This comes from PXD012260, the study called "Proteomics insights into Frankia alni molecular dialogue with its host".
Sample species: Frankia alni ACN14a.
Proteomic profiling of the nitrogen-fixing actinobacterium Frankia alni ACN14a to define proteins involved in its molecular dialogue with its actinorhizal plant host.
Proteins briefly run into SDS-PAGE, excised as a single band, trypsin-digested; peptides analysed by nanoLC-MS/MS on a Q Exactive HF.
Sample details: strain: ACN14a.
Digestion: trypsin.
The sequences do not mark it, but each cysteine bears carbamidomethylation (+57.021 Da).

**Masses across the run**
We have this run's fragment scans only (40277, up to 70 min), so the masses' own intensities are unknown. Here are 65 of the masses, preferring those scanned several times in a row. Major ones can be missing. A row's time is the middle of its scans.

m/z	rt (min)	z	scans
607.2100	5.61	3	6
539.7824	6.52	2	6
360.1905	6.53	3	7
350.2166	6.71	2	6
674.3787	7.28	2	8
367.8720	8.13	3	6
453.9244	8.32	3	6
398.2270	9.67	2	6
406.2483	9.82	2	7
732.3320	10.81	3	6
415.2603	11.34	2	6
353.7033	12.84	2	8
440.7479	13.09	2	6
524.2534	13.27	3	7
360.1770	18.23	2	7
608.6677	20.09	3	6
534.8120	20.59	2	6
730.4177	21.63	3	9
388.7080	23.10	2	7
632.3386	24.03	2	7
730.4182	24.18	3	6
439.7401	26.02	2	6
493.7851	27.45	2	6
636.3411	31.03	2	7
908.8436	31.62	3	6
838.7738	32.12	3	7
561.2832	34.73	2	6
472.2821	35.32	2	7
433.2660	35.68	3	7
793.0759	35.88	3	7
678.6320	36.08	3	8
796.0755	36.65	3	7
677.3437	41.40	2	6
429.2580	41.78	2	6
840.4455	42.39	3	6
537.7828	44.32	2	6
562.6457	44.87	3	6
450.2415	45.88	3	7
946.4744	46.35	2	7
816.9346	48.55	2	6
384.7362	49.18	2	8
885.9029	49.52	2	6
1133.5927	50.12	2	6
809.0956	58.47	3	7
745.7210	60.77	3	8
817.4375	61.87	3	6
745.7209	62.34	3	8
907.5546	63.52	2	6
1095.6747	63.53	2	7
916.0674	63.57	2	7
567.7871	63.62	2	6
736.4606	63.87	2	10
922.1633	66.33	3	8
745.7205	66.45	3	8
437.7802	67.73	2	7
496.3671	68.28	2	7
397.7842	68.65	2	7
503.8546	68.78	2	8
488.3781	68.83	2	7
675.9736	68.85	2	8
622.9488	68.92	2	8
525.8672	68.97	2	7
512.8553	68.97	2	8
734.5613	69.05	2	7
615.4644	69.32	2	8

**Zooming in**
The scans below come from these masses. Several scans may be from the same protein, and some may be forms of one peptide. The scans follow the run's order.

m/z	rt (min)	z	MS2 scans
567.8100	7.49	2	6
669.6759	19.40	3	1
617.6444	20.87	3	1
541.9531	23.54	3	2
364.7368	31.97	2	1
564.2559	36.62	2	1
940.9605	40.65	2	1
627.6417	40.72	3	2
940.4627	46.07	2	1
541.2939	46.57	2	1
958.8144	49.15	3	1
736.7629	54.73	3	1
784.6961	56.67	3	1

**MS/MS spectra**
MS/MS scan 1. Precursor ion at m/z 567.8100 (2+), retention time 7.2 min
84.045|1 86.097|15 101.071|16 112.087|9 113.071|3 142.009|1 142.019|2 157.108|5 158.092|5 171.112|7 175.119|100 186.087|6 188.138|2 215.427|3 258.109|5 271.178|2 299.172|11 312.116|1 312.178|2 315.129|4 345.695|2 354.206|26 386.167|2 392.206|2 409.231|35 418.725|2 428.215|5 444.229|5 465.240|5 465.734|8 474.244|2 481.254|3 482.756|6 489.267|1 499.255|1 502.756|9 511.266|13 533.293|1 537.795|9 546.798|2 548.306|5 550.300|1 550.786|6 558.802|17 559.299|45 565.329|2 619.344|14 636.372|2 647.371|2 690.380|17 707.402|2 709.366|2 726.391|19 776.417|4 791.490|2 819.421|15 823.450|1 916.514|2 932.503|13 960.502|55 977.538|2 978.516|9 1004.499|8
ID: LGQEAARPHR
Confidence in the match: very strong
Not ruled out: none
From: Energy-dependent translational throttle protein EttA (ettA, Q0RPN7)
Marked peaks:
  175.119 y1
  960.502 b9
  559.299 precursor-NH3++
  409.231 y3
  354.206 y6++
  726.391 b7
  690.380 y6-NH3
  558.802 precursor-H2O++
  101.071 imm(Q)
  86.097 imm(L/I)
  819.421 y7-NH3
  619.344 y5-NH3
  932.503 a9
  511.266 y9++
  299.172 b3
  112.087 imm(R-NH3)
  502.756 y9-NH3++
  1004.499 y9-NH3
  171.112 b2
  482.756 y8++
  186.087 int. GQ
  548.306 y4-NH3
  157.108 y1-H2O
  428.215 b4
  258.109 int. QE
  158.092 y1-NH3
  315.129 int. GQE
  474.244 y8-NH3++
  312.178 y2
  386.167 int. GQEA
  707.402 y6
  271.178 a3
  709.366 b7-NH3
  392.206 y3-NH3
  418.725 y7++
  636.372 y5
  345.695 y6-NH3++
  565.329 y4
  823.450 b8
  84.045 imm(E-H2O)
  499.255 b5

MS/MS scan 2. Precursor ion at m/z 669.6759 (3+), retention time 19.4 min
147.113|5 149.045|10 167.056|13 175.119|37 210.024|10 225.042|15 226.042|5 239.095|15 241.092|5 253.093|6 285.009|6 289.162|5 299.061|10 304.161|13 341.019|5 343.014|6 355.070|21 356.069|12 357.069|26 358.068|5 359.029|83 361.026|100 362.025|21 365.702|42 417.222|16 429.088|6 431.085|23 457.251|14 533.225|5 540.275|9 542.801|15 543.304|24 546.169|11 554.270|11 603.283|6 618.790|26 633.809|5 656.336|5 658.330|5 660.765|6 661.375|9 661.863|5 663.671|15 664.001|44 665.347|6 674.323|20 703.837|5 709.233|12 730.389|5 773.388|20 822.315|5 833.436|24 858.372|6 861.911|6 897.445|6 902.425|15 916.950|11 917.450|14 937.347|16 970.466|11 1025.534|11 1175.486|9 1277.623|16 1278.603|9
ID: GRELAEVQAAHDGAEAARR
Confidence in the match: strong
Not ruled out: none
From: NAD(+) kinase (FRAAL0513, Q0RTB3)
Marked peaks:
  664.001 precursor-NH3+++
  365.702 y7++
  175.119 y1
  1277.623 b12
  663.671 precursor-H2O+++
  917.450 b18++ 13C
  1025.534 b10
  916.950 b18++
  554.270 y11-NH3++
  897.445 y17++
  730.389 y7
  656.336 b6

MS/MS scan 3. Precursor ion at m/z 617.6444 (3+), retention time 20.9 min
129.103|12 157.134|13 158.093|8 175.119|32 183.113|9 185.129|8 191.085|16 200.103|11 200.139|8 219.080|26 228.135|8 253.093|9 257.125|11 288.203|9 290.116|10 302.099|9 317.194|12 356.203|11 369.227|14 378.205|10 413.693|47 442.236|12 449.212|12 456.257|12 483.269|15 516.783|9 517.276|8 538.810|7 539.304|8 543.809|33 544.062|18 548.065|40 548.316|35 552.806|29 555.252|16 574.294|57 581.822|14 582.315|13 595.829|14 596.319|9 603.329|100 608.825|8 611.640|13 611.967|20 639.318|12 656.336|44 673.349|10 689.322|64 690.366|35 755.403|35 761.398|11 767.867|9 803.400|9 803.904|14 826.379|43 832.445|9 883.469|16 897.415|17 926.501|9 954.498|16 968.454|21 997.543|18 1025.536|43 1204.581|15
Relative to scan 2, the neutral mass is about 156.09 Da lighter. Recurring here: scan 2's b6, b10 and y1. Shifted by that mass: that scan's y7 to 574.294 (y6 here).
ID: GRELAEVQAAHDGAEAAR
Confidence in the match: very strong
Not ruled out: none
From: NAD(+) kinase (FRAAL0513, Q0RTB3)
Marked peaks:
  689.322 y7
  574.294 y6
  413.693 y8++
  656.336 b6
  826.379 y8
  1025.536 b10
  755.403 b7
  175.119 y1
  968.454 y10
  611.967 precursor-NH3+++
  997.543 a10
  897.415 y9
  954.498 b9
  883.469 b8
  611.640 precursor-H2O+++
  157.134 int. LA-CO
  456.257 b4
  317.194 y3
  639.318 b12++
  442.236 b8++
  449.212 y9++
  200.103 int. QA
  378.205 b7++
  767.867 b15++
  253.093 int. HD
  926.501 a9
  200.139 int. VQ-CO
  158.093 y1-NH3
  517.276 y5
  228.135 int. VQ
  185.129 int. LA
Apparently also in the isolation window: M(+15.99)AAGQAVADDAAAPHSPPR [z=3] - b2 219.080, b3 290.116, y3 369.227, y6 690.366, y8 832.445

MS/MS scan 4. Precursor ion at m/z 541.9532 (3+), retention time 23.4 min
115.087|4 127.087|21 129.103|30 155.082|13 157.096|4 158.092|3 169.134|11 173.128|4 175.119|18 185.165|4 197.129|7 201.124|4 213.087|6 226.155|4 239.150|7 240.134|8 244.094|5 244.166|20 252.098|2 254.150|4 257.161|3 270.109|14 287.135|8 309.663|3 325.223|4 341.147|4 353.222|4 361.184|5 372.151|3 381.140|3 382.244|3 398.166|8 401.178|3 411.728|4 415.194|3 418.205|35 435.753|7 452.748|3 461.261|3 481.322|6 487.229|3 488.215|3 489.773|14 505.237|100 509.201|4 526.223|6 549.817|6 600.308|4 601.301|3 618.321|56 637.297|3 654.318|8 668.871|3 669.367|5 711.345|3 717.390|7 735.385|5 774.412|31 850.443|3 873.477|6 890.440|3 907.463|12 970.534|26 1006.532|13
ID: GPDQQKPVGVLSGGER
Confidence in the match: very strong
Not ruled out: none
From: Energy-dependent translational throttle protein EttA (ettA, Q0RPN7)
Marked peaks:
  505.237 y5
  618.321 y6
  418.205 y4
  774.412 y8
  129.103 int. VG-CO
  970.534 y10
  127.087 a2
  175.119 y1
  270.109 b3
  1006.532 b10
  155.082 b2
  907.463 b9
  169.134 int. PV-CO
  398.166 b4
  287.135 y2-NH3
  654.318 b6
  197.129 int. PV
  717.390 y7
  526.223 b5
  549.817 y11++
  213.087 int. PD
  873.477 y9
  669.367 y13-NH3++
  361.184 y3
  244.094 int. DQ
  735.385 y14++
  173.128 int. LS-CO
  226.155 int. KP
  353.222 int. PVGV
  254.150 int. PVG
  325.223 int. KPV
  201.124 int. LS
  509.201 b5-NH3
  600.308 y6-H2O
  157.096 int. VG
  341.147 int. PDQ
  668.871 y13-H2O++
  637.297 b6-NH3
  309.663 y6++
  488.215 y5-NH3
  381.140 b4-NH3
  890.440 b9-NH3
  382.244 int. KPVG
  401.178 y4-NH3
  158.092 y1-NH3
  257.161 int. QK
  850.443 b8
  487.229 y5-H2O
  372.151 int. DQQ
  252.098 b3-H2O

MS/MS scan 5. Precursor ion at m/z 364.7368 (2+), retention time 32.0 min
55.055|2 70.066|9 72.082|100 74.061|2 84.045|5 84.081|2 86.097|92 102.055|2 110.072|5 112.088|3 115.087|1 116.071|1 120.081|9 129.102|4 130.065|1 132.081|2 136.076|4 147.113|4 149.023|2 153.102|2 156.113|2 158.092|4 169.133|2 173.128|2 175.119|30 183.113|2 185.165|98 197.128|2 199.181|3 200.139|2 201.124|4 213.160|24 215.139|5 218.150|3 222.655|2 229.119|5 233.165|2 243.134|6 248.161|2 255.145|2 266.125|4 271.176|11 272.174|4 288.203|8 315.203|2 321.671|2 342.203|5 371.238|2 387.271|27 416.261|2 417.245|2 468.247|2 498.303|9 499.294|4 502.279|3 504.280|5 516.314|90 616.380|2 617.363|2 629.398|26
ID: LVAAVAGK
Confidence in the match: very weak
Not ruled out: none
From: Uncharacterized protein (FRAAL0803, Q0RSJ0), if the peptide is right
Marked peaks:
  72.082 imm(V)
  185.165 a2
  86.097 imm(L/I)
  516.314 y6
  213.160 b2
  129.102 y1-H2O
  147.113 y1
  499.294 y6-NH3
  84.081 imm(K-NH3)

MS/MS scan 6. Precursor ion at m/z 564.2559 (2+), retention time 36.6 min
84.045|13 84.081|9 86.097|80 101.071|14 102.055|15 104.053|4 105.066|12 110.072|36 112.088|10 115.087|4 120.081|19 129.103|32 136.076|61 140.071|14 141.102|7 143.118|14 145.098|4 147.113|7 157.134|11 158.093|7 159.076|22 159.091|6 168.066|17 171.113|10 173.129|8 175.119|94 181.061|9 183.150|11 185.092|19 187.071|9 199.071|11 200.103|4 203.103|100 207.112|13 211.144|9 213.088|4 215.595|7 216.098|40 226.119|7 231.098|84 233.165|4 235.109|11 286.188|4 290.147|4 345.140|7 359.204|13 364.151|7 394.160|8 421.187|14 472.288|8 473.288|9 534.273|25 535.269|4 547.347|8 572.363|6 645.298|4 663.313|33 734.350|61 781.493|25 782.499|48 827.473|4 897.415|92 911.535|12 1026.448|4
ID: TEYAELMDR
Confidence in the match: very strong
Not ruled out: none
From: NAD(+) kinase (FRAAL0513, Q0RTB3)
Marked peaks:
  203.103 a2
  175.119 y1
  897.415 y7
  231.098 b2
  86.097 imm(L/I)
  734.350 y6
  136.076 imm(Y)
  663.313 y5
  534.273 y4
  102.055 imm(E)
  421.187 y3
  84.045 imm(E-H2O)
  207.112 int. YA-CO
  235.109 int. YA
  112.088 imm(R-NH3)
  394.160 b3
  158.093 y1-NH3
  364.151 int. EYA
  290.147 y2
  645.298 y5-H2O
  213.088 b2-H2O
  104.053 imm(M)
  1026.448 y8
Apparently also in the isolation window: SQEPLVLPSR [z=2] - b2 216.098, b3 345.140, y3 359.204, y4 472.288, y7 781.493

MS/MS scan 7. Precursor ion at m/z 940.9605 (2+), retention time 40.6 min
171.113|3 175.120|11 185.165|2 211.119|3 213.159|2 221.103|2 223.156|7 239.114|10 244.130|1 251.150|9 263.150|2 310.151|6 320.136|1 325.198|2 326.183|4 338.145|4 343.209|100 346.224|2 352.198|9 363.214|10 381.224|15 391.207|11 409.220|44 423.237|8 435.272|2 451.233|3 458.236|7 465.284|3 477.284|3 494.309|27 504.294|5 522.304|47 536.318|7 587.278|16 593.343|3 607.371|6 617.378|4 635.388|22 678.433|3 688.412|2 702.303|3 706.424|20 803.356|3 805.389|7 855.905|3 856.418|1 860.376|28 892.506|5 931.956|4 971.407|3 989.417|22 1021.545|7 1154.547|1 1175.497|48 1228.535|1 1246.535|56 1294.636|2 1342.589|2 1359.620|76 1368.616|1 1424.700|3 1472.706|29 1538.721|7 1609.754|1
ID: VATHILAWEGTDEDPAR
Confidence in the match: very strong
Not ruled out: none
From: Energy-dependent translational throttle protein EttA (ettA, Q0RPN7)
Marked peaks:
  343.209 y3
  1359.620 y12
  1246.535 y11
  1175.497 y10
  522.304 b5
  409.220 b4
  1472.706 y13
  860.376 y8
  494.309 a5
  989.417 y9
  635.388 b6
  706.424 b7
  587.278 y5
  381.224 a4
  175.120 y1
  391.207 b4-H2O
  239.114 int. TH
  251.150 int. HI
  352.198 int. THI
  423.237 int. ATHI
  1021.545 b9
  805.389 y14++
  1538.721 b14
  223.156 int. HI-CO
  458.236 y4
  310.151 int. ATH
  892.506 b8
  504.294 b5-H2O
  617.378 b6-H2O
  931.956 precursor-H2O++
  326.183 y3-NH3
  678.433 a7
  702.303 y6
  971.407 y9-H2O
  211.119 int. TH-CO
  171.113 b2
  855.905 y15++
  465.284 int. THIL
  803.356 y7
  1342.589 y12-NH3
  688.412 b7-H2O
  435.272 int. HILA
  1294.636 b12
  221.103 int. TH-H2O
  325.198 y3-H2O
  1609.754 y14

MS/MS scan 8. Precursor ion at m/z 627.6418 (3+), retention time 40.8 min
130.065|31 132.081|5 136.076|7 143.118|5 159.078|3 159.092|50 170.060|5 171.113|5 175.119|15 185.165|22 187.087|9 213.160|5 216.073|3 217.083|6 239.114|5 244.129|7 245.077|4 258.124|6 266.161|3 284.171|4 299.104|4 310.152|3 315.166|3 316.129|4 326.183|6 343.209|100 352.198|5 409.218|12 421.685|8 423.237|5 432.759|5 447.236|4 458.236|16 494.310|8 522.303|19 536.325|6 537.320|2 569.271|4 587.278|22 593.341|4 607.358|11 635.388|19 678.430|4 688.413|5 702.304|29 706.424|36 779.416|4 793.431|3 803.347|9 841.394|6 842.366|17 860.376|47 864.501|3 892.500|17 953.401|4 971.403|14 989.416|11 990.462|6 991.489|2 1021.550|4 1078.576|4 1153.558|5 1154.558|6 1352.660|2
Same neutral mass as scan 7, at another charge and at about the same time. Recurring here: that scan's y1, y3, y4, y5, y6, y7, y8 and y9.
ID: VATHILAWEGTDEDPAR
Confidence in the match: very strong
Not ruled out: none
From: Energy-dependent translational throttle protein EttA (ettA, Q0RPN7)
Marked peaks:
  343.209 y3
  159.092 imm(W)
  860.376 y8
  706.424 b7
  702.304 y6
  587.278 y5
  522.303 b5
  635.388 b6
  842.366 y8-H2O
  892.500 b8
  458.236 y4
  175.119 y1
  971.403 y9-H2O
  409.218 b4
  989.416 y9
  803.347 y7
  494.310 a5
  421.685 y8-H2O++
  217.083 int. TD
  326.183 y3-NH3
  258.124 int. AW
  239.114 int. TH
  688.413 b7-H2O
  423.237 int. ATHI
  143.118 a2
  171.113 b2
  352.198 int. THI
  245.077 int. DE
  1021.550 b9
  678.430 a7
  569.271 y5-H2O
  316.129 int. WE
  1078.576 b10
  310.152 int. ATH
  159.078 int. GT

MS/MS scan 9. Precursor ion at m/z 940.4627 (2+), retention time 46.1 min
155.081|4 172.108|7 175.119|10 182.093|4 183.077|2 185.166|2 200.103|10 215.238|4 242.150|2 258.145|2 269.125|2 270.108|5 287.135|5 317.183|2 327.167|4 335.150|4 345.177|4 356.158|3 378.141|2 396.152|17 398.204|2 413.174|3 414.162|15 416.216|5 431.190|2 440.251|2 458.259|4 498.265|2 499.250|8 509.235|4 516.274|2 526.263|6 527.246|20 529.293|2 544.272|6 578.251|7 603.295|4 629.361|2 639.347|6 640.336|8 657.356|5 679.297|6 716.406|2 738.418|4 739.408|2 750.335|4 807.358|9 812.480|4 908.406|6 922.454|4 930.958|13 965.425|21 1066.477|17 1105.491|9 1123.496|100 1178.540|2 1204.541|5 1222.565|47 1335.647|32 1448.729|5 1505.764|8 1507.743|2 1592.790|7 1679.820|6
ID: QASSGLLVGTGTGATGWCR isolated at M+1
Confidence in the match: very strong
Not ruled out: none
From: NAD(+) kinase (FRAAL0513, Q0RTB3)
Marked peaks:
  1123.496 y11
  1222.565 y12
  1335.647 y13
  965.425 y9
  527.246 b6-NH3
  1066.477 y10
  414.162 b5-NH3
  930.958 precursor-H2O++
  200.103 b2
  175.119 y1
  807.358 y7
  1105.491 y11-H2O
  640.336 b7-NH3
  1505.764 y15
  172.108 a2
  1592.790 y16
  578.251 y4
  908.406 y8
  544.272 b6
  526.263 b6-H2O
  679.297 y5
  1679.820 y17
  639.347 b7-H2O
  657.356 b7
  287.135 b3
  270.108 b3-NH3
  1448.729 y14
  335.150 y2
  182.093 b2-H2O
  738.418 b8-H2O
  750.335 y6
  345.177 int. SSGL
  356.158 b4-H2O
  413.174 b5-H2O
  431.190 b5
  258.145 int. SGL
  516.274 a6
  183.077 b2-NH3
  269.125 b3-H2O
  629.361 a7

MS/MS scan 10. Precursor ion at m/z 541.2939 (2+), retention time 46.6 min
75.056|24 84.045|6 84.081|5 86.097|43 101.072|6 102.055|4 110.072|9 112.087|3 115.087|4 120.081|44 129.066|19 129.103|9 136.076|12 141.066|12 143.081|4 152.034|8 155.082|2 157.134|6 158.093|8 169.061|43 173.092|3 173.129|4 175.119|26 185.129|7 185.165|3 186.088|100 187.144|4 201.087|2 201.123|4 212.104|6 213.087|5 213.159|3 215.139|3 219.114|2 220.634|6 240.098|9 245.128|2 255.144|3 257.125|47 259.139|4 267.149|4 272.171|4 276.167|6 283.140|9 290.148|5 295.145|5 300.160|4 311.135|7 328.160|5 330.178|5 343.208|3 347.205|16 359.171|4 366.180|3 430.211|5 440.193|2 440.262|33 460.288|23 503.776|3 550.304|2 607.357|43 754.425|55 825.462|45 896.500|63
ID: GQAAFFLATR
Confidence in the match: very strong
Not ruled out: none
From: NAD(+) kinase (FRAAL0513, Q0RTB3)
Marked peaks:
  186.088 b2
  896.500 y8
  754.425 y6
  257.125 b3
  825.462 y7
  120.081 imm(F)
  169.061 b2-NH3
  86.097 imm(L/I)
  607.357 y5
  175.119 y1
  460.288 y4
  347.205 y3
  240.098 b3-NH3
  158.093 a2
  185.129 int. LA
  311.135 b4-NH3
  84.045 imm(Q-NH3)
  101.072 imm(Q)
  276.167 y2
  157.134 int. LA-CO
  295.145 int. FF
  330.178 y3-NH3
  290.148 int. AAF
  328.160 b4
  143.081 int. AA
  259.139 y2-NH3
  115.087 int. AA-CO
  267.149 int. FF-CO
  503.776 y9-H2O++
  366.180 int. AFF
  173.092 int. AT
  112.087 imm(R-NH3)
  219.114 int. AF
  155.082 int. AT-H2O

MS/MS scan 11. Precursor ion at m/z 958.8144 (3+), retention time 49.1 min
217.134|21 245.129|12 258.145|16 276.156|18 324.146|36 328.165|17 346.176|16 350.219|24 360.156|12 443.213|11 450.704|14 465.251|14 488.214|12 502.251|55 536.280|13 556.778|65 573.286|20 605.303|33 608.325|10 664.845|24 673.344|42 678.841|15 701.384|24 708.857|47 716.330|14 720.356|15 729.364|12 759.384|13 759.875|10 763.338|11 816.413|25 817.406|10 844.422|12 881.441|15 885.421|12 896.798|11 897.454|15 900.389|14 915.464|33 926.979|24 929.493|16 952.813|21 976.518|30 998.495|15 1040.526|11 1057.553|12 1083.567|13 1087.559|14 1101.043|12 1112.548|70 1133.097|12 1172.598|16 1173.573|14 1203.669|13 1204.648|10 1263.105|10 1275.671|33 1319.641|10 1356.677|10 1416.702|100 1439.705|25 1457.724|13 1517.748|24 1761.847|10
ID: unidentified

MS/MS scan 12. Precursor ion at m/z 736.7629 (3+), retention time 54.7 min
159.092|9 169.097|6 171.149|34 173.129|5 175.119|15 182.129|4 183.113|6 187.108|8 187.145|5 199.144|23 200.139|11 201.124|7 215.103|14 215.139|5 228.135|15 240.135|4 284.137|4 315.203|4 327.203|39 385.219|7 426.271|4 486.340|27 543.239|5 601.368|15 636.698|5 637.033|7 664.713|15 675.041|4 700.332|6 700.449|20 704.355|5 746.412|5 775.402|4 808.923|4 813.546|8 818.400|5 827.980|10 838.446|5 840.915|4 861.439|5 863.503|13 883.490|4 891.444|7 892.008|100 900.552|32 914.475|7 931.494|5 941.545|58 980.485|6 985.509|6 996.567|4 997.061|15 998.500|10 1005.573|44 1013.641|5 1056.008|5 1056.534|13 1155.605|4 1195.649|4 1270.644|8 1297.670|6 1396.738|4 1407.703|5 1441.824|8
ID: VVQVGAGRPETTISIVDLVVR
Confidence in the match: very strong
Not ruled out: none
From: Zn-dependent alcohol dehydrogenase (FRAAL4033, Q0RIJ3)
Marked peaks:
  892.008 y17++
  941.545 y18++
  1005.573 y19++
  327.203 b3
  171.149 a2
  900.552 y8
  486.340 y4
  199.144 b2
  228.135 int. VQ
  601.368 y5
  997.061 y19-NH3++
  175.119 y1
  215.103 int. VD
  863.503 y16++
  200.139 int. VQ-CO
  827.980 y15++
  1441.824 y13
  187.108 int. VD-CO
  201.124 int. IS
  183.113 int. IS-H2O
  187.145 int. TI-CO
  173.129 int. IS-CO
  215.139 int. TI
  746.412 b15-NH3++
  1013.641 y9
  996.567 y19-H2O++
  883.490 y17-NH3++
  1195.649 b12
  426.271 b4

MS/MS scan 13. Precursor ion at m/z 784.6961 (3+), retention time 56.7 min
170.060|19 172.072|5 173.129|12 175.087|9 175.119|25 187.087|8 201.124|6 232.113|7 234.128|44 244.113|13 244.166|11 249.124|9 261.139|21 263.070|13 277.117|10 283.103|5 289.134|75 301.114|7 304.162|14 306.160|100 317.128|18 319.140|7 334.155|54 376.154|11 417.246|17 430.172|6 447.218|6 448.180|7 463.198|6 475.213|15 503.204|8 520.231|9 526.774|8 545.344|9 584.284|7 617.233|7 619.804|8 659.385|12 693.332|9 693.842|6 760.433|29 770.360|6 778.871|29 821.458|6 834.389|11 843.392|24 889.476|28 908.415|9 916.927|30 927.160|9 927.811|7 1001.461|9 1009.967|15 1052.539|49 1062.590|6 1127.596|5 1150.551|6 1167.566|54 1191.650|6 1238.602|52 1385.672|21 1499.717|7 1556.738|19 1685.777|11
ID: WFWFEGNFADYETNKIER
Confidence in the match: very strong
Not ruled out: none
From: Energy-dependent translational throttle protein EttA (ettA, Q0RPN7)
Marked peaks:
  306.160 a2
  1167.566 y9
  334.155 b2
  1238.602 y10
  1052.539 y8
  916.927 y15++
  760.433 y6
  778.871 y13++
  889.476 y7
  175.119 y1
  843.392 y14++
  1385.672 y11
  1556.738 y13
  417.246 y3
  1009.967 y16++
  304.162 y2
  659.385 y5
  1685.777 y14
  834.389 y14-H2O++
  277.117 int. FE
  520.231 b3
  545.344 y4
  908.415 y15-NH3++
  1001.461 y16-NH3++
  249.124 int. FE-CO
  619.804 y10++
  526.774 y8++
  448.180 int. FEGN
  319.140 int. GNF
  584.284 y9++
  301.114 int. EGN
  1499.717 y12
  770.360 y13-NH3++
  463.198 int. WFE
  172.072 int. GN
  283.103 int. EGN-H2O

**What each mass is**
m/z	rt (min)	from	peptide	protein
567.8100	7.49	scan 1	LGQEAARPHR	ettA
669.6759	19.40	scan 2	GRELAEVQAAHDGAEAARR	NAD(+) kinase (Q0RTB3)
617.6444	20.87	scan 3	GRELAEVQAAHDGAEAAR	NAD(+) kinase (Q0RTB3)
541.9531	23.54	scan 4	GPDQQKPVGVLSGGER	ettA
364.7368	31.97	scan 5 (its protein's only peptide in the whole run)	LVAAVAGK (only a guess)	Uncharacterized protein (Q0RSJ0), if the peptide is right (rests on one peptide)
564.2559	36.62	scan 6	TEYAELMDR	NAD(+) kinase (Q0RTB3)
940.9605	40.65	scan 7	VATHILAWEGTDEDPAR	ettA
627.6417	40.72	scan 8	VATHILAWEGTDEDPAR	ettA
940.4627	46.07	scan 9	QASSGLLVGTGTGATGWCR isolated at M+1	NAD(+) kinase (Q0RTB3)
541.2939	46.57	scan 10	GQAAFFLATR	NAD(+) kinase (Q0RTB3)
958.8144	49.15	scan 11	unassigned	-
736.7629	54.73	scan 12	VVQVGAGRPETTISIVDLVVR	Zn-dependent alcohol dehydrogenase (Q0RIJ3)
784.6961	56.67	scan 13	WFWFEGNFADYETNKIER	ettA

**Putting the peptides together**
- Scans 1, 4, 7, 8 and 13: 4 peptides of Energy-dependent translational throttle protein EttA (ettA, Q0RPN7). These scans cover residues 435-450 and 507-551 of its 560 residues.
- Scans 2, 3, 6, 9 and 10: 5 peptides of NAD(+) kinase (FRAAL0513, Q0RTB3). These scans cover residues 14-22, 27-55 and 200-218 of its 307 residues.